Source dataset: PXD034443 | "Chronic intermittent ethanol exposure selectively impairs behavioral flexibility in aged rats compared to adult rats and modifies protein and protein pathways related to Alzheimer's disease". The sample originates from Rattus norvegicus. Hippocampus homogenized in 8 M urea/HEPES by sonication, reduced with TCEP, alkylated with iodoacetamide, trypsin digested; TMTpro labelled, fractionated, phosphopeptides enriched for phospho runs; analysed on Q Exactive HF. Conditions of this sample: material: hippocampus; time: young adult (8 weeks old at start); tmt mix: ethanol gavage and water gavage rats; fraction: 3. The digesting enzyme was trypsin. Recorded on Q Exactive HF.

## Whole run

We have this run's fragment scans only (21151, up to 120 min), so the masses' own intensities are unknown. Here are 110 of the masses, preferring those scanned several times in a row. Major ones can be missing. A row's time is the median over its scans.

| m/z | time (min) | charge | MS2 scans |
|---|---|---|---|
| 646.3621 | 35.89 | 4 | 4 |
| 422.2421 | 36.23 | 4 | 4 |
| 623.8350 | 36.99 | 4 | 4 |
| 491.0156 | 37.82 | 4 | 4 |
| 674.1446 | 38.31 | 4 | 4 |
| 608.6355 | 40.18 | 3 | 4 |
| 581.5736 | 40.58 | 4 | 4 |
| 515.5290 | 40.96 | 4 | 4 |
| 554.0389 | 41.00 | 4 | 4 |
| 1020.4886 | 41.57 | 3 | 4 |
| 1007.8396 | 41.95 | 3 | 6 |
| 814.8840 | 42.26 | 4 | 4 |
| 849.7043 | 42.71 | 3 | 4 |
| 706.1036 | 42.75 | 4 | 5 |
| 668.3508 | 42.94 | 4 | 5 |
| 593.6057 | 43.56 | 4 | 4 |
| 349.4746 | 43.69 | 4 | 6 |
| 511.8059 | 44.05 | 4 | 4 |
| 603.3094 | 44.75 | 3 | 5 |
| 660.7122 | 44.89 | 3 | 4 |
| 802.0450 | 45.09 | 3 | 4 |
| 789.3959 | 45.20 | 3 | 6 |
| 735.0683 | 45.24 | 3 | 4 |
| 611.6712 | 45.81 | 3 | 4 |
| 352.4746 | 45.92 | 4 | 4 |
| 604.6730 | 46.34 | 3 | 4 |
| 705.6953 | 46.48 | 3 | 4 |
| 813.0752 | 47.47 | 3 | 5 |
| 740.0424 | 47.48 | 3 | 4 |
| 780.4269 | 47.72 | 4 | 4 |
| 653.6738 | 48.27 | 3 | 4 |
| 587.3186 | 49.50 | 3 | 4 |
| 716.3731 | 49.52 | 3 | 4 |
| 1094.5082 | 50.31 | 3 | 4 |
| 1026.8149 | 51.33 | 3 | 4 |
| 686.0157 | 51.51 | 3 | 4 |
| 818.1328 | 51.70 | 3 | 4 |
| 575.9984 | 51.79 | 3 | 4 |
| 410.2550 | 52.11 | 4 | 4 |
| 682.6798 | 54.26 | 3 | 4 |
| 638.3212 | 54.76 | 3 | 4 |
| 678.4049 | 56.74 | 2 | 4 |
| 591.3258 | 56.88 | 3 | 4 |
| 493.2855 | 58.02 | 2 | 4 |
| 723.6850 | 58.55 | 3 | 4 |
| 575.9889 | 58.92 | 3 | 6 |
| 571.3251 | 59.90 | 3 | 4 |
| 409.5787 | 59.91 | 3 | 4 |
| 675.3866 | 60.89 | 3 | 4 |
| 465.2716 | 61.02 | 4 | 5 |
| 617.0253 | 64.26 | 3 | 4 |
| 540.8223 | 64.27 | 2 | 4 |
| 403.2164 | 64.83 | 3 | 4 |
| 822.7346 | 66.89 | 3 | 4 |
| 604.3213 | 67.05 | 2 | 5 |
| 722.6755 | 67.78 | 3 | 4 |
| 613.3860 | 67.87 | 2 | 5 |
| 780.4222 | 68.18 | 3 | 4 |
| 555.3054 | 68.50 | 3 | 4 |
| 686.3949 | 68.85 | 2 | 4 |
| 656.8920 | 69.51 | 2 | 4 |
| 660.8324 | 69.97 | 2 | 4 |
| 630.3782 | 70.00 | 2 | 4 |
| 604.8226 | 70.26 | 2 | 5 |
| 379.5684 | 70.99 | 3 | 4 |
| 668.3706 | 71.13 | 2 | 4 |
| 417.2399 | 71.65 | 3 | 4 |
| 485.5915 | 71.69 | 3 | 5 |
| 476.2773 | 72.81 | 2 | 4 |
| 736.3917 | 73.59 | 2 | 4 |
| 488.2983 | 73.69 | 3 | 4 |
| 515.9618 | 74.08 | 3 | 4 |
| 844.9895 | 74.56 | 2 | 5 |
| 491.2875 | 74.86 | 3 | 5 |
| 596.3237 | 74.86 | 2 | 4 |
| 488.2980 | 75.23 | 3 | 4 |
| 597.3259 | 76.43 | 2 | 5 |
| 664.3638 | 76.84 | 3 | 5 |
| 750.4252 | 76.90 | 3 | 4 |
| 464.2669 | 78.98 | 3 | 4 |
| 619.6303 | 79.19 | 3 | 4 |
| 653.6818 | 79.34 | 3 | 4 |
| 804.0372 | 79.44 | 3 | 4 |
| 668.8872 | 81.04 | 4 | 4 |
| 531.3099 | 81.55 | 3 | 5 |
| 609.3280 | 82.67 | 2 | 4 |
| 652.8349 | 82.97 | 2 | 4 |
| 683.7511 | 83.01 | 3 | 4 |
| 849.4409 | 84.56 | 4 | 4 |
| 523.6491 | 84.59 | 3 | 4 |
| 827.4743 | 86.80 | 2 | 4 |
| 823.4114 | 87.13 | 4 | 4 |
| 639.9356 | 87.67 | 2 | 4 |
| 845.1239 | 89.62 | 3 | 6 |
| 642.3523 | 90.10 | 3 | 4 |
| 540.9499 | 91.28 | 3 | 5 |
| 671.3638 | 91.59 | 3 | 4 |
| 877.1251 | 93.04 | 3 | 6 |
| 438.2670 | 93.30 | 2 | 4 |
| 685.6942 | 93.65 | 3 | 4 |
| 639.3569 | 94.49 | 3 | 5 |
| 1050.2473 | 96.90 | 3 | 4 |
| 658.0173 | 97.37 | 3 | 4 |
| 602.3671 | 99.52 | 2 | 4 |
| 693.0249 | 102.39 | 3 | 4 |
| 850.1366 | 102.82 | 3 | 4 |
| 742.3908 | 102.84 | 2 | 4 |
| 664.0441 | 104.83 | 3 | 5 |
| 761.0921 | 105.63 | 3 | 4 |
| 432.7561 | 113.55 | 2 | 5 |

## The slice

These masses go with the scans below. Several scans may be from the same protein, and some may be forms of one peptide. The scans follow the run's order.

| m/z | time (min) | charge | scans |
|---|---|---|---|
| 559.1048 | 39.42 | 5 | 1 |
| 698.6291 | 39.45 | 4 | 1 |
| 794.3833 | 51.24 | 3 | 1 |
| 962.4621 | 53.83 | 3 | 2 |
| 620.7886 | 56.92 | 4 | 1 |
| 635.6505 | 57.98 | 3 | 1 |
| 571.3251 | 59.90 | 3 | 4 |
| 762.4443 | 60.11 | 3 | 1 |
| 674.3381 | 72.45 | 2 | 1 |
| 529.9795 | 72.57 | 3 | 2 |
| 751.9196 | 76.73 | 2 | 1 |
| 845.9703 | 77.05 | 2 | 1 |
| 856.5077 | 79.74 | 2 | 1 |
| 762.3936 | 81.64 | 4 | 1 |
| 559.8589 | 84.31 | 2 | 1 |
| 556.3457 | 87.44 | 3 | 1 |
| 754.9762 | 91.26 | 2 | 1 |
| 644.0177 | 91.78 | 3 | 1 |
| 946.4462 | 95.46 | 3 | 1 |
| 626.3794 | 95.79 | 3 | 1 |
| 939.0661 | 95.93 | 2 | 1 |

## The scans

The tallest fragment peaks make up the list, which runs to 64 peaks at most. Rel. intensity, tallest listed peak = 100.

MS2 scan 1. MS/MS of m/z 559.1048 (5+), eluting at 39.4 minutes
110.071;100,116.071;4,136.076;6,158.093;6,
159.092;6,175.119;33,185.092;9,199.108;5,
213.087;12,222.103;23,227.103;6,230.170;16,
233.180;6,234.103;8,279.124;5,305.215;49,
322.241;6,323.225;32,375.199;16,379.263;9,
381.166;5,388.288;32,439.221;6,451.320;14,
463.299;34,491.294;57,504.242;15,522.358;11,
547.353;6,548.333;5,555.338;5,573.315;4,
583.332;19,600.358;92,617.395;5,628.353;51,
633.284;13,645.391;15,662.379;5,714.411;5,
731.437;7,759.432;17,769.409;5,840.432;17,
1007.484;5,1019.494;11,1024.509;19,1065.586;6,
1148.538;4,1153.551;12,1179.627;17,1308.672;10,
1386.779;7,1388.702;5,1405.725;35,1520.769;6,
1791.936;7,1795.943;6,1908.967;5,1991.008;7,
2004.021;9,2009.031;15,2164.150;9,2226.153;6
Match: [TMTpro]-WHPDK[TMTpro]NPENK[TMTpro]EEAER
Chance of being right: 0.99
Competing matches: nothing close
Protein: DnaJ homolog subfamily B member 6 (Dnajb6, Q6AYU3)
Labelled peaks:
| m/z | ion |
|---|---|
| 110.071 | H immonium |
| 158.093 | y1-NH3 |
| 159.092 | W immonium |
| 175.119 | y1 |
| 185.092 | int. PD-CO |
| 199.108 | int. PE-CO |
| 213.087 | int. PD |
| 227.103 | int. PE |
| 305.215 | whole tag |
| 375.199 | y3 |
| 463.299 | a1 |
| 491.294 | b1 |
| 504.242 | y4 |
| 547.353 | int. K[TMTpro]N |
| 548.333 | int. DK[TMTpro] |
| 600.358 | a2 |
| 628.353 | b2 |
| 633.284 | y5 |
| 645.391 | int. PDK[TMTpro] |
| 662.379 | int. DK[TMTpro]N |
| 759.432 | int. PDK[TMTpro]N |
| 840.432 | b4 |
| 1065.586 | y6 |
| 1179.627 | y7 |
| 1308.672 | y8 |
| 1386.779 | b6 |
| 1388.702 | y9-NH3 |
| 1405.725 | y9 |
| 2164.150 | y13 |

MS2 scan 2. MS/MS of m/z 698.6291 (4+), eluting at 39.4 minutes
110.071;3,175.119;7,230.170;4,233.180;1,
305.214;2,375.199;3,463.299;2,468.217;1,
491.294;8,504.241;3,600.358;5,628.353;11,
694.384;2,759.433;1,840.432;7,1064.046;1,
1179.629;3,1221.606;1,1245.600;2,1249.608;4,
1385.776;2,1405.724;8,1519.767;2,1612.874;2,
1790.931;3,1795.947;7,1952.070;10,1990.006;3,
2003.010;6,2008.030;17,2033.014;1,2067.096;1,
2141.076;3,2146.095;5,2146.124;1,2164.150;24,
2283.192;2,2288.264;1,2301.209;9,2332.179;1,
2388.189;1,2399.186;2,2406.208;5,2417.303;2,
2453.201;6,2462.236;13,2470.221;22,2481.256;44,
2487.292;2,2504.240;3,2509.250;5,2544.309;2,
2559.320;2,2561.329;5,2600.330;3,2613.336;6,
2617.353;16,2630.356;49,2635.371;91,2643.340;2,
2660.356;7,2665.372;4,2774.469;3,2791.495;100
Same neutral mass as scan 1, in a different charge state and at about the same time. Recurring here: scan 1's b2, b4, y1, y3, y4, y7, y9 and y13.
Match: [TMTpro]-WHPDK[TMTpro]NPENK[TMTpro]EEAER
Chance of being right: 0.99
Competing matches: nothing close
Protein: DnaJ homolog subfamily B member 6 (Dnajb6, Q6AYU3)
Labelled peaks:
| m/z | ion |
|---|---|
| 110.071 | H immonium |
| 175.119 | y1 |
| 305.214 | whole tag |
| 375.199 | y3 |
| 463.299 | a1 |
| 491.294 | b1 |
| 504.241 | y4 |
| 600.358 | a2 |
| 628.353 | b2 |
| 759.433 | int. PDK[TMTpro]N |
| 840.432 | b4 |
| 1179.629 | y7 |
| 1405.724 | y9 |
| 1519.767 | y10 |
| 1612.874 | b8 |
| 1952.070 | y11 |
| 2067.096 | y12 |
| 2146.124 | y13-H2O |
| 2164.150 | y13 |
| 2283.192 | y14-H2O |
| 2288.264 | b11 |
| 2301.209 | y14 |
| 2417.303 | b12 |
| 2791.495 | prec |

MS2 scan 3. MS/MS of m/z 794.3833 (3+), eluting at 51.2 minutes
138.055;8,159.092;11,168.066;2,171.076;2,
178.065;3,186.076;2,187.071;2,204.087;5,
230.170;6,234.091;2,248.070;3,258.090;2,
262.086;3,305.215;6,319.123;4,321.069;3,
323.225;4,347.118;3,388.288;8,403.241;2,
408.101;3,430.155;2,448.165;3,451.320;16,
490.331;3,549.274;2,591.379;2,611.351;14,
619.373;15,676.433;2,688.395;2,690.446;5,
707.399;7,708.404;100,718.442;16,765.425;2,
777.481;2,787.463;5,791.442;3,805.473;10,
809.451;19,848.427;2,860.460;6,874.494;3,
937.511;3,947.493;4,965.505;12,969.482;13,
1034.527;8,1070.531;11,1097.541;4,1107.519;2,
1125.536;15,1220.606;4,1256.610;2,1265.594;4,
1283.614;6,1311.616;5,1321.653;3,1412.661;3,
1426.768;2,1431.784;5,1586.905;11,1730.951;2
Match: K[TMTpro]GEVSC[Carbamidomethyl]C[Carbamidomethyl]WTC[Carbamidomethyl]TPC[Carbamidomethyl]K[TMTpro]
Chance of being right: 0.95
Competing matches: [TMTpro]-KGEVSC[Carbamidomethyl]C[Carbamidomethyl]WTC[Carbamidomethyl]TPC[Carbamidomethyl]K[TMTpro] (0.05)
These differ only in where the modification sits.
Protein: Metabotropic glutamate receptor 5 (Grm5, P31424)
Labelled peaks (first sequence):
| m/z | ion |
|---|---|
| 159.092 | W immonium |
| 187.071 | int. GE |
| 234.091 | int. TC[Carbamidomethyl]-CO |
| 248.070 | int. SC[Carbamidomethyl] |
| 258.090 | int. PC[Carbamidomethyl] |
| 262.086 | int. TC[Carbamidomethyl] |
| 305.215 | whole tag |
| 319.123 | int. C[Carbamidomethyl]W-CO |
| 321.069 | int. C[Carbamidomethyl]C[Carbamidomethyl] |
| 347.118 | int. C[Carbamidomethyl]W |
| 403.241 | b5++ |
| 408.101 | int. SC[Carbamidomethyl]C[Carbamidomethyl] |
| 430.155 | int. C[Carbamidomethyl]WT-H2O |
| 448.165 | int. C[Carbamidomethyl]WT |
| 451.320 | y1 |
| 490.331 | b2 |
| 591.379 | a3 |
| 611.351 | y2 |
| 619.373 | b3 |
| 690.446 | a4 |
| 708.404 | y3 |
| 718.442 | b4 |
| 777.481 | a5 |
| 787.463 | b5-H2O |
| 791.442 | y4-H2O |
| 805.473 | b5 |
| 809.451 | y4 |
| 937.511 | a6 |
| 947.493 | b6-H2O |
| 965.505 | b6 |
| 969.482 | y5 |
| 1070.531 | y6 |
| 1097.541 | a7 |
| 1107.519 | b7-H2O |
| 1125.536 | b7 |
| 1256.610 | y7 |
| 1283.614 | a8 |
| 1311.616 | b8 |
| 1412.661 | b9 |

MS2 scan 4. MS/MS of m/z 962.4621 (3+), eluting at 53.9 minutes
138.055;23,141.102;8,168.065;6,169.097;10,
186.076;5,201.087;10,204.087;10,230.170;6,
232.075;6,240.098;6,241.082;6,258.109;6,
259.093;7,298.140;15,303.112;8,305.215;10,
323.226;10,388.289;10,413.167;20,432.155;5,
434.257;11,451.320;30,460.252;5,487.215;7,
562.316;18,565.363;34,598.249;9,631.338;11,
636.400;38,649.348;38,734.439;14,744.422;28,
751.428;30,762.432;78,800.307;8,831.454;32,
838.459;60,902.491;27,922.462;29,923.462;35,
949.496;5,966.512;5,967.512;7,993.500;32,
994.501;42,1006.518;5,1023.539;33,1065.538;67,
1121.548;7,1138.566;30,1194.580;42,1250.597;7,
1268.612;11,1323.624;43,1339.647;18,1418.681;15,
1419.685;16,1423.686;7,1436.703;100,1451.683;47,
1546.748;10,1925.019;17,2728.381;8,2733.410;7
Match: [TMTpro]-EQSIC[Carbamidomethyl]AAEEQPAEDGQSDANK[TMTpro]
Chance of being right: 0.99
Competing matches: nothing close
Protein: SEC63 homolog, protein translocation regulator (Sec63, A0A8I5ZYJ9)
Labelled peaks:
| m/z | ion |
|---|---|
| 141.102 | int. PA-CO |
| 169.097 | int. PA |
| 201.087 | int. AE |
| 232.075 | int. C[Carbamidomethyl]A |
| 240.098 | int. EQ-H2O |
| 241.082 | int. EE-H2O |
| 258.109 | int. EQ |
| 259.093 | int. EE |
| 298.140 | int. PAE |
| 303.112 | int. C[Carbamidomethyl]AA |
| 305.215 | whole tag |
| 413.167 | int. PAED |
| 432.155 | int. C[Carbamidomethyl]AAE |
| 434.257 | b1 |
| 451.320 | y1 |
| 562.316 | b2 |
| 565.363 | y2 |
| 598.249 | int. PAEDGQ |
| 631.338 | b3-H2O |
| 636.400 | y3 |
| 649.348 | b3 |
| 734.439 | a4 |
| 744.422 | b4-H2O |
| 751.428 | y4 |
| 762.432 | b4 |
| 838.459 | y5 |
| 922.462 | b5 |
| 949.496 | y6-NH3 |
| 966.512 | y6 |
| 993.500 | b6 |
| 1006.518 | y7-NH3 |
| 1023.539 | y7 |
| 1121.548 | y8-NH3 |
| 1138.566 | y8 |
| 1418.681 | y11-NH3 |
| 1419.685 | y11-NH3 iso1 |

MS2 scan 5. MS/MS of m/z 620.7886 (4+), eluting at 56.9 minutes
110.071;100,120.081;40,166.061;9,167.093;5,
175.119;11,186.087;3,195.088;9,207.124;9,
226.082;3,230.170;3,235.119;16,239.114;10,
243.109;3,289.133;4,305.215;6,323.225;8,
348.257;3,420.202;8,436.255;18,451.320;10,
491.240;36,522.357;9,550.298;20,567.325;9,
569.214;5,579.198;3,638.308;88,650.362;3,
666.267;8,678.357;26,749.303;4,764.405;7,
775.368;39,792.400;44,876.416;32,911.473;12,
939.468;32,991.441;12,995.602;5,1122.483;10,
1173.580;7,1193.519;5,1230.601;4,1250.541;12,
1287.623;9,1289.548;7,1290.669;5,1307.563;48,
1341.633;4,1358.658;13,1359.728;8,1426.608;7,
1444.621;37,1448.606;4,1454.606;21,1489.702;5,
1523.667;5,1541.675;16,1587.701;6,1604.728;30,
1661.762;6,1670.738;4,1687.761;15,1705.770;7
Match: [TMTpro]-MNQNFPHGGAMDTHFANMR
Chance of being right: 0.99
Competing matches: nothing close
Protein: Small G protein signaling modulator 1 (Sgsm1, A0A8I6A6E1)
Labelled peaks:
| m/z | ion |
|---|---|
| 110.071 | H immonium |
| 120.081 | F immonium |
| 167.093 | int. HG-CO |
| 175.119 | y1 |
| 186.087 | int. AN |
| 195.088 | int. HG |
| 207.124 | int. PH-CO |
| 235.119 | int. PH |
| 239.114 | int. TH |
| 243.109 | int. NQ |
| 289.133 | y2-NH3 |
| 305.215 | whole tag |
| 420.202 | y3 |
| 436.255 | b1 |
| 491.240 | y4 |
| 550.298 | b2 |
| 638.308 | y5 |
| 650.362 | a3 |
| 678.357 | b3 |
| 764.405 | a4 |
| 775.368 | y6 |
| 792.400 | b4 |
| 876.416 | y7 |
| 911.473 | a5 |
| 939.468 | b5 |
| 991.441 | y8 |
| 1122.483 | y9 |
| 1173.580 | b7 |
| 1193.519 | y10 |
| 1230.601 | b8 |
| 1250.541 | y11 |
| 1287.623 | b9 |
| 1289.548 | y12-H2O |
| 1307.563 | y12 |
| 1341.633 | b10-NH3 |
| 1358.658 | b10 |
| 1426.608 | y13-H2O |
| 1444.621 | y13 |
| 1489.702 | b11 |
| 1523.667 | y14-H2O |
| 1541.675 | y14 |
| 1587.701 | b12-NH3 |
| 1604.728 | b12 |
| 1670.738 | y15-H2O |
| 1687.761 | b13-H2O |
| 1705.770 | b13 |

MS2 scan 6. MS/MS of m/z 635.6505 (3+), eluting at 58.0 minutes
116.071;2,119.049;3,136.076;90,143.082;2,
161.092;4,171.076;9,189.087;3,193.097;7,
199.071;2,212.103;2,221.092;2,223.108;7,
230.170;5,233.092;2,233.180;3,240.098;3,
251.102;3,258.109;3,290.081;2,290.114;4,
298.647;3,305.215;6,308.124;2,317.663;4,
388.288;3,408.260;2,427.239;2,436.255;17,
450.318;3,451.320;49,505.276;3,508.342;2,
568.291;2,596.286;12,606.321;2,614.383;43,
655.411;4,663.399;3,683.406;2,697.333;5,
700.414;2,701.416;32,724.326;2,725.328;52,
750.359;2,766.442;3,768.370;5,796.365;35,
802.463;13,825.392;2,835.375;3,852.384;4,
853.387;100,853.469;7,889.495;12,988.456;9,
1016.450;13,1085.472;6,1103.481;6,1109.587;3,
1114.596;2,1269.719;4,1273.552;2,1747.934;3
Match: [TMTpro]-MC[Carbamidomethyl]EAGYSTSYK[TMTpro]
Chance of being right: 0.99
Competing matches: nothing close
Protein: Cathepsin B (Ctsb, P00787)
Labelled peaks:
| m/z | ion |
|---|---|
| 136.076 | Y immonium |
| 161.092 | int. ST-CO |
| 171.076 | int. ST-H2O |
| 189.087 | int. ST |
| 193.097 | int. GY-CO |
| 221.092 | int. GY |
| 223.108 | int. YS-CO |
| 233.092 | int. YS-H2O |
| 240.098 | int. EAG-H2O |
| 251.102 | int. YS |
| 258.109 | int. EAG |
| 290.081 | int. C[Carbamidomethyl]E |
| 290.114 | int. GYS-H2O |
| 305.215 | whole tag |
| 308.124 | int. GYS |
| 408.260 | a1 |
| 436.255 | b1 |
| 451.320 | y1 |
| 568.291 | a2 |
| 596.286 | b2 |
| 614.383 | y2 |
| 683.406 | y3-H2O |
| 697.333 | a3 |
| 701.416 | y3 |
| 725.328 | b3 |
| 768.370 | a4 |
| 796.365 | b4 |
| 802.463 | y4 |
| 825.392 | a5 |
| 835.375 | b5-H2O |
| 853.387 | b5 |
| 889.495 | y5 |
| 988.456 | a6 |
| 1016.450 | b6 |
| 1085.472 | b7-H2O |
| 1103.481 | b7 |
| 1109.587 | y7 |
| 1273.552 | b9-H2O |

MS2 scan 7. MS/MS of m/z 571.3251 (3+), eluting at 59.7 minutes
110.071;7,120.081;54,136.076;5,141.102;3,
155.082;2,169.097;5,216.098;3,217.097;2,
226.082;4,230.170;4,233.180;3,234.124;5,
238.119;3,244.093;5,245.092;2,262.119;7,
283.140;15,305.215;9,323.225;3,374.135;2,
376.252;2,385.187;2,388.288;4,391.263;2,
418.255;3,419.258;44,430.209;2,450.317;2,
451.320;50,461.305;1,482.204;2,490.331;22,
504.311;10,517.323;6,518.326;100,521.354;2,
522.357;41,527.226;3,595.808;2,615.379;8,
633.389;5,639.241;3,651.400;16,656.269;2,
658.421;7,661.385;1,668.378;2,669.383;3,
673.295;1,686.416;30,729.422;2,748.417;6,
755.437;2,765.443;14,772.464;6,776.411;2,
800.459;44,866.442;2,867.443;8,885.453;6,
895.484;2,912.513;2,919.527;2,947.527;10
Match: [TMTpro]-NVPANFNEAK[TMTpro]
Chance of being right: 0.99
Competing matches: nothing close
Protein: Metabotropic glutamate receptor 5 (Grm5, P31424) (or a close relative)
Labelled peaks:
| m/z | ion |
|---|---|
| 120.081 | F immonium |
| 141.102 | int. PA-CO |
| 169.097 | int. PA |
| 216.098 | int. NE-CO |
| 226.082 | int. NE-H2O |
| 234.124 | int. NF-CO |
| 244.093 | int. NE |
| 262.119 | int. NF |
| 283.140 | int. PAN |
| 305.215 | whole tag |
| 391.263 | a1 |
| 419.258 | b1 |
| 430.209 | int. PANF |
| 451.320 | y1 |
| 490.331 | a2 |
| 518.326 | b2 |
| 522.357 | y2 |
| 615.379 | b3 |
| 633.389 | y3-H2O |
| 651.400 | y3 |
| 658.421 | a4 |
| 669.383 | b4-NH3 |
| 673.295 | int. PANFNE |
| 686.416 | b4 |
| 748.417 | y4-NH3 |
| 765.443 | y4 |
| 772.464 | a5 |
| 800.459 | b5 |
| 895.484 | y5-NH3 |
| 912.513 | y5 |
| 919.527 | a6 |
| 947.527 | b6 |

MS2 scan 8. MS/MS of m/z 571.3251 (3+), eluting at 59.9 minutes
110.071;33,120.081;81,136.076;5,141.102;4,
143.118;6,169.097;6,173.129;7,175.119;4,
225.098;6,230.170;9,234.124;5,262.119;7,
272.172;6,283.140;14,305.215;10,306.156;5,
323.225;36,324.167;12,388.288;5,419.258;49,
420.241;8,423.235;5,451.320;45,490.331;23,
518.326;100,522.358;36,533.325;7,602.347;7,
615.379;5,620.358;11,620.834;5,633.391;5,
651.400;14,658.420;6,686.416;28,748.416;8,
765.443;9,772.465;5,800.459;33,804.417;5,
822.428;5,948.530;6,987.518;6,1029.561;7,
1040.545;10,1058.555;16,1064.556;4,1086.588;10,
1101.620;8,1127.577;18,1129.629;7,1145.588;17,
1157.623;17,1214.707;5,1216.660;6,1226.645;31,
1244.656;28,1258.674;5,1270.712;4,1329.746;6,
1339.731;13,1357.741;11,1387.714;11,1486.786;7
Same precursor as scan 7 and at about the same time. Recurring here: scan 7's b2, b3, b4, b5, y1, y2, y3 and y4.
Match: [TMTpro]-NVPANFNEAK[TMTpro]
Chance of being right: 0.99
Competing matches: nothing close
Protein: Metabotropic glutamate receptor 5 (Grm5, P31424) (or a close relative)
Labelled peaks:
| m/z | ion |
|---|---|
| 120.081 | F immonium |
| 141.102 | int. PA-CO |
| 169.097 | int. PA |
| 234.124 | int. NF-CO |
| 262.119 | int. NF |
| 283.140 | int. PAN |
| 305.215 | whole tag |
| 419.258 | b1 |
| 451.320 | y1 |
| 490.331 | a2 |
| 518.326 | b2 |
| 522.358 | y2 |
| 615.379 | b3 |
| 633.391 | y3-H2O |
| 651.400 | y3 |
| 658.420 | a4 |
| 686.416 | b4 |
| 748.416 | y4-NH3 |
| 765.443 | y4 |
| 772.465 | a5 |
| 800.459 | b5 |

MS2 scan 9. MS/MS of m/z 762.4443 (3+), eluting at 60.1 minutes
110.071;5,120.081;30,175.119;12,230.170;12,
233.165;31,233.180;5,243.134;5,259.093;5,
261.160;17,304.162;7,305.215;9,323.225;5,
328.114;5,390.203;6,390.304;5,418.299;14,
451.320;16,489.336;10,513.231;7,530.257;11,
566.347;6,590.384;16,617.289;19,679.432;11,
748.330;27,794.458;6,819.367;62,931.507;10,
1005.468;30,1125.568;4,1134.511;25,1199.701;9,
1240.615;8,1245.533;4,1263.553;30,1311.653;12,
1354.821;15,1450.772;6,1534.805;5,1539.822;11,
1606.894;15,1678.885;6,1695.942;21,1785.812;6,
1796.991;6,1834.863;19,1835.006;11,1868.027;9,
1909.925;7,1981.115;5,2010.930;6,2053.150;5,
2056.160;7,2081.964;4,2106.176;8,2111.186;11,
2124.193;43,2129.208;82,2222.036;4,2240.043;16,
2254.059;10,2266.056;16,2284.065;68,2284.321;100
Match: [TMTpro]-LATPEDK[TMTpro]QDIDK[TMTpro]
Chance of being right: 0.99
Competing matches: nothing close
Protein: Septin-5 (Septin5, Q9JJM9)
Labelled peaks:
| m/z | ion |
|---|---|
| 305.215 | whole tag |
| 390.304 | a1 |
| 418.299 | b1 |
| 451.320 | y1 |
| 489.336 | b2 |
| 566.347 | y2 |
| 590.384 | b3 |
| 679.432 | y3 |
| 794.458 | y4 |
| 931.507 | b6 |
| 1354.821 | y6 |
| 1606.894 | b9 |
| 1695.942 | y9 |
| 1796.991 | y10 |
| 1835.006 | b11 |
| 1868.027 | y11 |

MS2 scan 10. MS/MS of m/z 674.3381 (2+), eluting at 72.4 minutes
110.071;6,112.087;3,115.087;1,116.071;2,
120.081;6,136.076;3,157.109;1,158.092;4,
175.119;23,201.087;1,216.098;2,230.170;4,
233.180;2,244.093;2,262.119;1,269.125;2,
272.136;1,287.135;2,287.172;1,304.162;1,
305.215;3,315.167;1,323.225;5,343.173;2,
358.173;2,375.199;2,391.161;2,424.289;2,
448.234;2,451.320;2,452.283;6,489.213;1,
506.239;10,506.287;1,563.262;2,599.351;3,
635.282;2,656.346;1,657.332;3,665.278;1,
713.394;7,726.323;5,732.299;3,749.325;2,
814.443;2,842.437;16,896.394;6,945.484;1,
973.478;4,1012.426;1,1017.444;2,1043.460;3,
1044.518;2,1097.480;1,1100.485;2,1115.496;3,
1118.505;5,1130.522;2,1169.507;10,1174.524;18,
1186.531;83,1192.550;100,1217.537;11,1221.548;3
Match: [TMTpro]-FFNEMAER
Chance of being right: 0.99
Competing matches: nothing close
Protein: Small G protein signaling modulator 1 (Sgsm1, A0A8I6A6E1)
Labelled peaks:
| m/z | ion |
|---|---|
| 112.087 | R-NH3 immonium |
| 120.081 | F immonium |
| 157.109 | y1-H2O |
| 158.092 | y1-NH3 |
| 175.119 | y1 |
| 287.135 | y2-NH3 |
| 304.162 | y2 |
| 305.215 | whole tag |
| 358.173 | y3-NH3 |
| 375.199 | y3 |
| 391.161 | int. FNE |
| 424.289 | a1 |
| 452.283 | b1 |
| 489.213 | y4-NH3 |
| 506.239 | y4 |
| 599.351 | b2 |
| 635.282 | y5 |
| 713.394 | b3 |
| 732.299 | y6-NH3 |
| 749.325 | y6 |
| 814.443 | a4 |
| 842.437 | b4 |
| 896.394 | y7 |
| 945.484 | a5 |
| 973.478 | b5 |
| 1044.518 | b6 |

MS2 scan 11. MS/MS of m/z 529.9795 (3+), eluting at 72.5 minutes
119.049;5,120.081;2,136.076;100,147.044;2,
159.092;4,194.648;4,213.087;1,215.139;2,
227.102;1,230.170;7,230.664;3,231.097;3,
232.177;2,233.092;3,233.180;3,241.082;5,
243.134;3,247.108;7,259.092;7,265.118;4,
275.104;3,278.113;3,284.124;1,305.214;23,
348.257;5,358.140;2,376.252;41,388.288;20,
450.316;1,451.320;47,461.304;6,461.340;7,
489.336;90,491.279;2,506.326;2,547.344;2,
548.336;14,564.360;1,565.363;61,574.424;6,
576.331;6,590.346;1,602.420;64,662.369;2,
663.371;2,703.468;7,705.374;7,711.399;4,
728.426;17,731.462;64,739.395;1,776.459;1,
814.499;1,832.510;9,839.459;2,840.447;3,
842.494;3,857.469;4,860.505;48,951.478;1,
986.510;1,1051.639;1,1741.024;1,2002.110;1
Match: [TMTpro]-ALLEEYNK[TMTpro]
Chance of being right: 0.99
Competing matches: nothing close
Protein: Dynactin 3-like 1 (Dctn3l1, A0ABK0LUS4)
Labelled peaks:
| m/z | ion |
|---|---|
| 136.076 | Y immonium |
| 215.139 | int. LE-CO |
| 231.097 | int. EE-CO |
| 241.082 | int. EE-H2O |
| 243.134 | int. LE |
| 259.092 | int. EE |
| 278.113 | int. YN |
| 305.214 | whole tag |
| 348.257 | a1 |
| 376.252 | b1 |
| 451.320 | y1 |
| 461.340 | a2 |
| 489.336 | b2 |
| 548.336 | y2-NH3 |
| 565.363 | y2 |
| 574.424 | a3 |
| 602.420 | b3 |
| 703.468 | a4 |
| 711.399 | y3-NH3 |
| 728.426 | y3 |
| 731.462 | b4 |
| 832.510 | a5 |
| 839.459 | y4-H2O |
| 840.447 | y4-NH3 |
| 842.494 | b5-H2O |
| 857.469 | y4 |
| 860.505 | b5 |
| 986.510 | y5 |

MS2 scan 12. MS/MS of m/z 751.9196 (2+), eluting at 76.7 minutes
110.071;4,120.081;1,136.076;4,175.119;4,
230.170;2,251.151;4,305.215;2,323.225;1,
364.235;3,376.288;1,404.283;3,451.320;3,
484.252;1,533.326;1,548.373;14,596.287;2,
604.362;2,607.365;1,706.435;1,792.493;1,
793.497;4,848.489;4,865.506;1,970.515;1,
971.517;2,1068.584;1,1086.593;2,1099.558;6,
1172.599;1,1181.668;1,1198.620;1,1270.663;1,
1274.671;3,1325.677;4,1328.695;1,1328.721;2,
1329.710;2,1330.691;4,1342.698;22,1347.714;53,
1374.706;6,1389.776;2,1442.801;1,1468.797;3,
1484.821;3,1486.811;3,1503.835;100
Match: [TMTpro]-VEAMLHTLER
Chance of being right: 0.90
Competing matches: nothing close
Protein: Metabotropic glutamate receptor 5 (Grm5, P31424)
Labelled peaks:
| m/z | ion |
|---|---|
| 110.071 | H immonium |
| 175.119 | y1 |
| 305.215 | whole tag |
| 376.288 | a1 |
| 404.283 | b1 |
| 533.326 | b2 |
| 604.362 | b3 |
| 848.489 | b5 |
| 970.515 | y8 |
| 1068.584 | b7-H2O |
| 1086.593 | b7 |
| 1099.558 | y9 |
| 1181.668 | b8-H2O |
| 1328.721 | b9 |

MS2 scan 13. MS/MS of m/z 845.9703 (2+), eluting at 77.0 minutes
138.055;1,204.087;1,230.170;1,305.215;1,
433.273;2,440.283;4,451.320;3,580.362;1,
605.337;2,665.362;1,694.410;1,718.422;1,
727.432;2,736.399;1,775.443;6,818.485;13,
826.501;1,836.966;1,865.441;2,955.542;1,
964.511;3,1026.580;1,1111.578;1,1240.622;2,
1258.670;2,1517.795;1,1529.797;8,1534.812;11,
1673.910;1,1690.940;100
Match: [TMTpro]-QTMAEVFEK[TMTpro]
Chance of being right: 0.90
Competing matches: nothing close
Protein: SEC63 homolog, protein translocation regulator (Sec63, A0A8I5ZYJ9)
Labelled peaks:
| m/z | ion |
|---|---|
| 305.215 | whole tag |
| 433.273 | b1 |
| 451.320 | y1 |
| 580.362 | y2 |
| 665.362 | b3 |
| 727.432 | y3 |
| 736.399 | b4 |
| 826.501 | y4 |
| 836.966 | prec-H2O++ |
| 865.441 | b5 |
| 955.542 | y5 |
| 964.511 | b6 |
| 1026.580 | y6 |
| 1111.578 | b7 |
| 1240.622 | b8 |
| 1258.670 | y8 |
| 1690.940 | prec |

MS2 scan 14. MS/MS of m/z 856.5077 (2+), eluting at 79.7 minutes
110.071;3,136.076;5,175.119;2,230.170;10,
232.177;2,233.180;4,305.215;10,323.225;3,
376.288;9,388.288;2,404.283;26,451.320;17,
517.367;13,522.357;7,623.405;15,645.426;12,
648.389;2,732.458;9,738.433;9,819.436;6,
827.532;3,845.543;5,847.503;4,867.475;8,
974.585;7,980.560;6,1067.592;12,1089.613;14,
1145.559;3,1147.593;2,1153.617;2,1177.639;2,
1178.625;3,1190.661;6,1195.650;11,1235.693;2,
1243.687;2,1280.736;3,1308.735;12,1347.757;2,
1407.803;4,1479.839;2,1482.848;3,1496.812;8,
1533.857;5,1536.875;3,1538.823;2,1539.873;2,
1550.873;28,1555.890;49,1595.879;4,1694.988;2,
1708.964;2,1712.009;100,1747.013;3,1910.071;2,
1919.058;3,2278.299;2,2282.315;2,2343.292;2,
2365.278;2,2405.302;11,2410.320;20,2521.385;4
Match: [TMTpro]-VIQSLEDTAK[TMTpro]
Chance of being right: 0.99
Competing matches: nothing close
Protein: TBC1 domain family member 9B (Tbc1d9b, F1LRL4)
Labelled peaks:
| m/z | ion |
|---|---|
| 305.215 | whole tag |
| 376.288 | a1 |
| 404.283 | b1 |
| 451.320 | y1 |
| 517.367 | b2 |
| 522.357 | y2 |
| 623.405 | y3 |
| 645.426 | b3 |
| 732.458 | b4 |
| 738.433 | y4 |
| 827.532 | b5-H2O |
| 845.543 | b5 |
| 847.503 | prec-H2O++ |
| 867.475 | y5 |
| 974.585 | b6 |
| 980.560 | y6 |
| 1067.592 | y7 |
| 1089.613 | b7 |
| 1177.639 | y8-H2O |
| 1178.625 | y8-NH3 |
| 1190.661 | b8 |
| 1195.650 | y8 |
| 1243.687 | b9-H2O |
| 1308.735 | y9 |
| 1712.009 | prec |

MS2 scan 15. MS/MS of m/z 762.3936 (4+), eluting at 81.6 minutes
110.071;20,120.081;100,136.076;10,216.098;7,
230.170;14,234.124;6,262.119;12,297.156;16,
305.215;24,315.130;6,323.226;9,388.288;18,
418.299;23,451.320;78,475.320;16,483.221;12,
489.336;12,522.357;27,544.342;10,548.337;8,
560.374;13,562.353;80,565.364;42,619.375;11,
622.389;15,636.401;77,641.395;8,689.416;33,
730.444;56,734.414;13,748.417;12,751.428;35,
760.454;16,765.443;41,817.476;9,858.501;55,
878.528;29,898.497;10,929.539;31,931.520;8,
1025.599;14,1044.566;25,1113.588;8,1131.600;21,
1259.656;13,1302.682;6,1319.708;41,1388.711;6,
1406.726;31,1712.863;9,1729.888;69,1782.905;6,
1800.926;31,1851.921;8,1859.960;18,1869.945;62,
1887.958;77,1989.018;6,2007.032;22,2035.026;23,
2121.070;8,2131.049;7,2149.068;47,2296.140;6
Match: [TMTpro]-LAAEAGNMTRPPTDASFNFDANK[TMTpro]
Chance of being right: 0.99
Competing matches: nothing close
Protein: Dystrobrevin beta (Dtnb, P84060)
Labelled peaks:
| m/z | ion |
|---|---|
| 120.081 | F immonium |
| 234.124 | int. FN-CO |
| 262.119 | int. FN |
| 305.215 | whole tag |
| 418.299 | b1 |
| 451.320 | y1 |
| 489.336 | b2 |
| 548.337 | y2-NH3 |
| 560.374 | b3 |
| 565.364 | y2 |
| 619.375 | y3-NH3 |
| 636.401 | y3 |
| 689.416 | b4 |
| 751.428 | y4 |
| 760.454 | b5 |
| 817.476 | b6 |
| 898.497 | y5 |
| 931.520 | b7 |
| 1302.682 | b10-NH3 |
| 1319.708 | b10 |
| 1712.863 | b14-NH3 |
| 1729.888 | b14 |
| 1782.905 | b15-H2O |
| 1800.926 | b15 |
| 1859.960 | a16 |
| 1869.945 | b16-H2O |
| 1887.958 | b16 |
| 2007.032 | a17 |
| 2035.026 | b17 |
| 2121.070 | a18 |
| 2131.049 | b18-H2O |
| 2149.068 | b18 |
| 2296.140 | b19 |

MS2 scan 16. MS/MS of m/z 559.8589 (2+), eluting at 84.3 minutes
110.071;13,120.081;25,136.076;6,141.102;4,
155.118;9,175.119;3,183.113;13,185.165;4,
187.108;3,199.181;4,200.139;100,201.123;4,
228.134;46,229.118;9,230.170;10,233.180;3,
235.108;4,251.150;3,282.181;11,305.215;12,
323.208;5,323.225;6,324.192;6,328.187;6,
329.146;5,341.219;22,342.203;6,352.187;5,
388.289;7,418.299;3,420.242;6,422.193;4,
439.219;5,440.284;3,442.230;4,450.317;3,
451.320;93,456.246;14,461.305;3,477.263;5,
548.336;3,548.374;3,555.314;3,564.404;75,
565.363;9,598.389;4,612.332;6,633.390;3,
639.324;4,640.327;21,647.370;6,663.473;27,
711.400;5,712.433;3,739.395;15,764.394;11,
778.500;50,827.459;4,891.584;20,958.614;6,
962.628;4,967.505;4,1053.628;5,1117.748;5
Match: NLLDVIK[TMTpro]
Chance of being right: 0.95
Competing matches: nothing close
Protein: Small ribosomal subunit protein mS31 (Mrps31, B0BN56)
Labelled peaks:
| m/z | ion |
|---|---|
| 200.139 | a2 |
| 201.123 | int. LD-CO |
| 228.134 | b2 |
| 229.118 | int. LD |
| 305.215 | whole tag |
| 323.208 | b3-H2O |
| 324.192 | b3-NH3 |
| 328.187 | int. LDV |
| 341.219 | b3 |
| 342.203 | int. LLD |
| 439.219 | b4-NH3 |
| 451.320 | y1 |
| 456.246 | b4 |
| 555.314 | b5 |
| 564.404 | y2 |
| 663.473 | y3 |
| 778.500 | y4 |
| 891.584 | y5 |

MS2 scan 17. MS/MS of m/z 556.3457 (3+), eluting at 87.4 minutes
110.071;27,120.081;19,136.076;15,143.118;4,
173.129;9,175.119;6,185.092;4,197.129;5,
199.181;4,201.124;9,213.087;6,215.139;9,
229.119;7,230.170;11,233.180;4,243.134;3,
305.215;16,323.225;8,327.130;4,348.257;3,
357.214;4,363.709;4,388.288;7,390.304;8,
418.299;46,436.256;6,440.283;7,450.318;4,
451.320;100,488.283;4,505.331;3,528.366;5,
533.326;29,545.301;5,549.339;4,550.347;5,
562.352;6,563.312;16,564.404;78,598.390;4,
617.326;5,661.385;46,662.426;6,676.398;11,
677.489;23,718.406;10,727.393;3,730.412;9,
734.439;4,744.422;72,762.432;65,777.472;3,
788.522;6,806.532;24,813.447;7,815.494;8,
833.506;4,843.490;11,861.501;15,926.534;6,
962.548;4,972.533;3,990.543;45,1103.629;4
Match: [TMTpro]-IN[Deamidated]QTVEILK[TMTpro]
Chance of being right: 0.99
Competing matches: nothing close
Protein: Septin-5 (Septin5, Q9JJM9)
Labelled peaks:
| m/z | ion |
|---|---|
| 173.129 | int. TV-CO |
| 201.124 | int. TV |
| 215.139 | int. EI-CO |
| 229.119 | int. VE |
| 243.134 | int. EI |
| 305.215 | whole tag |
| 390.304 | a1 |
| 418.299 | b1 |
| 451.320 | y1 |
| 505.331 | a2 |
| 533.326 | b2 |
| 550.347 | prec-H2O+++ |
| 564.404 | y2 |
| 661.385 | b3 |
| 677.489 | y3 |
| 734.439 | a4 |
| 744.422 | b4-H2O |
| 762.432 | b4 |
| 788.522 | y4-H2O |
| 806.532 | y4 |
| 833.506 | a5 |
| 843.490 | b5-H2O |
| 861.501 | b5 |
| 962.548 | a6 |
| 972.533 | b6-H2O |
| 990.543 | b6 |
| 1103.629 | b7 |

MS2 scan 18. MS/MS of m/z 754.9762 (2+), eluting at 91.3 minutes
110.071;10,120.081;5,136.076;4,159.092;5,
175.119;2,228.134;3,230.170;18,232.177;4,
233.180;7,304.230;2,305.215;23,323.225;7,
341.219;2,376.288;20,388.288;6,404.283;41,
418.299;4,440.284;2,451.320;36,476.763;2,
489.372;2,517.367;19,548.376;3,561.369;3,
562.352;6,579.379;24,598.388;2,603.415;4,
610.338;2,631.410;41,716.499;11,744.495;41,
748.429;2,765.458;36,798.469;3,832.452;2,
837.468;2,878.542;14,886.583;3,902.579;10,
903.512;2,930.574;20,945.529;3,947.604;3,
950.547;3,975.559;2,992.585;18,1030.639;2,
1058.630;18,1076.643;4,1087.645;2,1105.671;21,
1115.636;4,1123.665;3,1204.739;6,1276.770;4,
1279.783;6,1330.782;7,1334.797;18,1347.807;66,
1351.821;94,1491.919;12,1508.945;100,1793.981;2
Match: [TMTpro]-VLNLWQK[TMTpro]
Chance of being right: 0.99
Competing matches: nothing close
Protein: SR-related and CTD-associated factor 4 (Scaf4, Q63627) (or a close relative)
Labelled peaks:
| m/z | ion |
|---|---|
| 159.092 | W immonium |
| 228.134 | int. LN |
| 305.215 | whole tag |
| 341.219 | int. LNL |
| 376.288 | a1 |
| 404.283 | b1 |
| 451.320 | y1 |
| 489.372 | a2 |
| 517.367 | b2 |
| 561.369 | y2-H2O |
| 562.352 | y2-NH3 |
| 579.379 | y2 |
| 603.415 | a3 |
| 631.410 | b3 |
| 716.499 | a4 |
| 744.495 | b4 |
| 748.429 | y3-NH3 |
| 765.458 | y3 |
| 878.542 | y4 |
| 902.579 | a5 |
| 930.574 | b5 |
| 975.559 | y5-NH3 |
| 992.585 | y5 |
| 1030.639 | a6 |
| 1058.630 | b6 |
| 1105.671 | y6 |
| 1508.945 | prec |

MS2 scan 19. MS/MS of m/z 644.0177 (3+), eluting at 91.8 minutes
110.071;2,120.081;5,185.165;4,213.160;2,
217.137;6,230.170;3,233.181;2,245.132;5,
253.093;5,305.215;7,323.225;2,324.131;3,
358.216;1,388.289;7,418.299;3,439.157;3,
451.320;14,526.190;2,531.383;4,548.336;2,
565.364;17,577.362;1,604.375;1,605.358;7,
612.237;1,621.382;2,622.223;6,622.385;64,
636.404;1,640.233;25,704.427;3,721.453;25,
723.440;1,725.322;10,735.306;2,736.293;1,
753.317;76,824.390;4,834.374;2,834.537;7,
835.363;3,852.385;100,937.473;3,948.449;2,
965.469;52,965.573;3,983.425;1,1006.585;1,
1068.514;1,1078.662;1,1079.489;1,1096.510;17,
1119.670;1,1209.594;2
Match: DHADSNIVIMLVGNK[TMTpro]
Chance of being right: 0.99
Competing matches: nothing close
Protein: Ras-related protein Rab-11A (Rab11a, P62494) (or a close relative)
Labelled peaks:
| m/z | ion |
|---|---|
| 110.071 | H immonium |
| 185.165 | int. IV-CO |
| 213.160 | int. IV |
| 217.137 | int. IM-CO |
| 245.132 | int. IM |
| 253.093 | b2 |
| 305.215 | whole tag |
| 324.131 | b3 |
| 358.216 | int. IML |
| 439.157 | b4 |
| 451.320 | y1 |
| 526.190 | b5 |
| 548.336 | y2-NH3 |
| 565.364 | y2 |
| 604.375 | y3-H2O |
| 605.358 | y3-NH3 |
| 612.237 | a6 |
| 622.223 | b6-H2O |
| 622.385 | y3 |
| 640.233 | b6 |
| 704.427 | y4-NH3 |
| 721.453 | y4 |
| 725.322 | a7 |
| 735.306 | b7-H2O |
| 736.293 | b7-NH3 |
| 753.317 | b7 |
| 824.390 | a8 |
| 834.374 | b8-H2O |
| 834.537 | y5 |
| 835.363 | b8-NH3 |
| 852.385 | b8 |
| 937.473 | a9 |
| 948.449 | b9-NH3 |
| 965.469 | b9 |
| 965.573 | y6 |
| 1068.514 | a10 |
| 1078.662 | y7 |
| 1079.489 | b10-NH3 |
| 1096.510 | b10 |
| 1209.594 | b11 |

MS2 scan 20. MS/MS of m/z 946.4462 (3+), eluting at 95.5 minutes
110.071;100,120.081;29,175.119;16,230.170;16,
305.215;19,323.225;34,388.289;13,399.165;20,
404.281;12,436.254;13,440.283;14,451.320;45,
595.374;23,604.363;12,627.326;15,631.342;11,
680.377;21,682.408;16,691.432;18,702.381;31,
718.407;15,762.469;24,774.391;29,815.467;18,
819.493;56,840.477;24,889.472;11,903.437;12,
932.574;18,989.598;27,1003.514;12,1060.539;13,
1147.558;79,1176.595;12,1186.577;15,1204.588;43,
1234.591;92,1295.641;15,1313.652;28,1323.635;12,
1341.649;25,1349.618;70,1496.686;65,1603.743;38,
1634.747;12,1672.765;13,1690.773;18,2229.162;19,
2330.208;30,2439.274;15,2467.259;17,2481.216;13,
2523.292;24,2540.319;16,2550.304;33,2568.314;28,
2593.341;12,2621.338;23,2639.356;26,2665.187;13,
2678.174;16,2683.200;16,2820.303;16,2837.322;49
Match: [TMTpro]-EGLNGGGGGGGSHFDSPFEFGFTFR
Chance of being right: 0.99
Competing matches: nothing close
Protein: DnaJ homolog subfamily B member 6 (Dnajb6, Q6AYU3)
Labelled peaks:
| m/z | ion |
|---|---|
| 110.071 | H immonium |
| 120.081 | F immonium |
| 175.119 | y1 |
| 305.215 | whole tag |
| 604.363 | b3 |
| 627.326 | y5 |
| 718.407 | b4 |
| 774.391 | y6 |
| 889.472 | b7 |
| 903.437 | y7 |
| 1003.514 | b9 |
| 1060.539 | b10 |
| 1147.558 | y9 |
| 1176.595 | a12 |
| 1186.577 | b12-H2O |
| 1204.588 | b12 |
| 1234.591 | y10 |
| 1313.652 | a13 |
| 1323.635 | b13-H2O |
| 1341.649 | b13 |
| 1349.618 | y11 |
| 1496.686 | y12 |
| 1603.743 | b15 |
| 1672.765 | b16-H2O |
| 1690.773 | b16 |
| 2837.322 | prec |

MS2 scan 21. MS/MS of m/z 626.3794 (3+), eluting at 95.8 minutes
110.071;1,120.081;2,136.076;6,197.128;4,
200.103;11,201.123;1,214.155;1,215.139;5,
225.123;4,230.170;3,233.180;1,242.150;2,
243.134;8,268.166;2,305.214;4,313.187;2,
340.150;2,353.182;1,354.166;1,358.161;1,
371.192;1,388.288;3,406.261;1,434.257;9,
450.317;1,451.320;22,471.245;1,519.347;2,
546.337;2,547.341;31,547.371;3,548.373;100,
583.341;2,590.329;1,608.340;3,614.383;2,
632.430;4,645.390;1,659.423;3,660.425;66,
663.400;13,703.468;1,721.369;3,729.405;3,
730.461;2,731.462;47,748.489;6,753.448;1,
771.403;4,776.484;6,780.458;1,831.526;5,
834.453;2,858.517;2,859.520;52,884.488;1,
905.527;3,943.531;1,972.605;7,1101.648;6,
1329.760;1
Match: [TMTpro]-ELIAQLELDPK[TMTpro]
Chance of being right: 0.99
Competing matches: nothing close
Protein: Ephexin-1 (Ngef, Q5BKC9)
Labelled peaks:
| m/z | ion |
|---|---|
| 200.103 | int. AQ |
| 214.155 | int. QL-CO |
| 215.139 | int. LE-CO |
| 225.123 | int. LE-H2O |
| 242.150 | int. QL |
| 243.134 | int. LE |
| 305.214 | whole tag |
| 313.187 | int. IAQ |
| 340.150 | int. ELD-H2O |
| 353.182 | int. QLE-H2O |
| 358.161 | int. ELD |
| 371.192 | int. QLE |
| 406.261 | a1 |
| 434.257 | b1 |
| 451.320 | y1 |
| 471.245 | int. LELD |
| 519.347 | a2 |
| 547.341 | b2 |
| 548.373 | y2 |
| 632.430 | a3 |
| 645.390 | y3-H2O |
| 660.425 | b3 |
| 663.400 | y3 |
| 703.468 | a4 |
| 731.462 | b4 |
| 776.484 | y4 |
| 831.526 | a5 |
| 859.520 | b5 |
| 905.527 | y5 |
| 972.605 | b6 |
| 1101.648 | b7 |
| 1329.760 | b9 |

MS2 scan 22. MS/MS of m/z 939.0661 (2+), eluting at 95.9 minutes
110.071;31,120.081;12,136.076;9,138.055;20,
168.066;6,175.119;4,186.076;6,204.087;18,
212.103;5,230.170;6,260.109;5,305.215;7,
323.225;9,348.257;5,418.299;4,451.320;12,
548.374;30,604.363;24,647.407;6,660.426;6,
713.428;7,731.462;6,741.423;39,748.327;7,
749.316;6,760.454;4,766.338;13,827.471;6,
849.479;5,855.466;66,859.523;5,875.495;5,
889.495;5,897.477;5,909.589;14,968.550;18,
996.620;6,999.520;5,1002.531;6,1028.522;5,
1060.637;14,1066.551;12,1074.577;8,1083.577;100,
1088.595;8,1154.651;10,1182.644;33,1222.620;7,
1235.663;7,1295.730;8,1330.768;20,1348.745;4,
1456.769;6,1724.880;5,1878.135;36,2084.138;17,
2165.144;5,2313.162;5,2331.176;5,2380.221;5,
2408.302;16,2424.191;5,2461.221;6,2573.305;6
The same neutral mass as scan 21, in a different charge state and at about the same time. The peaks in common include scan 21's b3, b4, b5, y1 and y2.
Match: [TMTpro]-ELIAQLELDPK[TMTpro]
Chance of being right: 0.90
Competing matches: nothing close
Protein: Ephexin-1 (Ngef, Q5BKC9)
Labelled peaks:
| m/z | ion |
|---|---|
| 305.215 | whole tag |
| 451.320 | y1 |
| 548.374 | y2 |
| 660.426 | b3 |
| 731.462 | b4 |
| 859.523 | b5 |

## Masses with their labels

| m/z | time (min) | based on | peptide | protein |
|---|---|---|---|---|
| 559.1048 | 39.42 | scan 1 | [TMTpro]-WHPDK[TMTpro]NPENK[TMTpro]EEAER | Dnajb6 |
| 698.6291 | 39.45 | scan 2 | [TMTpro]-WHPDK[TMTpro]NPENK[TMTpro]EEAER | Dnajb6 |
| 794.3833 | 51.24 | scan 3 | K[TMTpro]GEVSC[Carbamidomethyl]C[Carbamidomethyl]WTC[Carbamidomethyl]TPC[Carbamidomethyl]K[TMTpro] (site uncertain) | Grm5 |
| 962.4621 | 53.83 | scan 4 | [TMTpro]-EQSIC[Carbamidomethyl]AAEEQPAEDGQSDANK[TMTpro] | Sec63 |
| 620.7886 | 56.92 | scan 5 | [TMTpro]-MNQNFPHGGAMDTHFANMR | Sgsm1 |
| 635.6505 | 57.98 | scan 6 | [TMTpro]-MC[Carbamidomethyl]EAGYSTSYK[TMTpro] | Ctsb |
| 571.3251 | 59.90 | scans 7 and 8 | [TMTpro]-NVPANFNEAK[TMTpro] | Grm5 (or a close relative) |
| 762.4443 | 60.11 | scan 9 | [TMTpro]-LATPEDK[TMTpro]QDIDK[TMTpro] | Septin5 |
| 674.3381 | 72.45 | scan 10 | [TMTpro]-FFNEMAER | Sgsm1 |
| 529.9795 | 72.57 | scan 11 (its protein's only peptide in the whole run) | [TMTpro]-ALLEEYNK[TMTpro] | Dctn3l1 (rests on one peptide) |
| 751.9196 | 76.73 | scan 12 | [TMTpro]-VEAMLHTLER | Grm5 |
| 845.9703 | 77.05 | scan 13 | [TMTpro]-QTMAEVFEK[TMTpro] | Sec63 |
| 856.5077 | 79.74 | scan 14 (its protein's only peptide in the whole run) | [TMTpro]-VIQSLEDTAK[TMTpro] | Tbc1d9b (rests on one peptide) |
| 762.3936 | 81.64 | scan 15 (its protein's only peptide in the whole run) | [TMTpro]-LAAEAGNMTRPPTDASFNFDANK[TMTpro] | Dtnb (rests on one peptide) |
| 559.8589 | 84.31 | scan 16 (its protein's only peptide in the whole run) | NLLDVIK[TMTpro] | Mrps31 (rests on one peptide) |
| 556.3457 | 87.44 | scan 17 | [TMTpro]-IN[Deamidated]QTVEILK[TMTpro] | Septin5 |
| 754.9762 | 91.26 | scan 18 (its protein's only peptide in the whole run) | [TMTpro]-VLNLWQK[TMTpro] | Scaf4 (or a close relative) (rests on one peptide) |
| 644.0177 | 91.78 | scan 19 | DHADSNIVIMLVGNK[TMTpro] | Rab11a (or a close relative) |
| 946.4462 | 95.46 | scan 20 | [TMTpro]-EGLNGGGGGGGSHFDSPFEFGFTFR | Dnajb6 |
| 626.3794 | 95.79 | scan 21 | [TMTpro]-ELIAQLELDPK[TMTpro] | Ngef |
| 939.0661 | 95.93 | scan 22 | [TMTpro]-ELIAQLELDPK[TMTpro] | Ngef |

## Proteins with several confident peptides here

- Scans 1, 2 and 20: 2 peptides of DnaJ homolog subfamily B member 6 (Dnajb6, Q6AYU3). These scans cover residues 30-44 and 71-95 of its 357 residues.
- Scans 3, 7, 8 and 12: 3 peptides of Metabotropic glutamate receptor 5 (Grm5, P31424). These scans cover residues 69-78, 524-537 and 762-771 of its 1203 residues. 1 of the peptides could also come from a close relative.
- Scans 4 and 13: 2 peptides of SEC63 homolog, protein translocation regulator (Sec63, A0A8I5ZYJ9). These scans cover residues 477-506 of its 760 residues.
- Scans 5 and 10: 2 peptides of Small G protein signaling modulator 1 (Sgsm1, A0A8I6A6E1). These scans cover residues 1009-1027 and 1117-1124 of its 1148 residues.
- Scans 9 and 17: 2 peptides of Septin-5 (Septin5, Q9JJM9). These scans cover residues 11-22 and 82-90 of its 369 residues.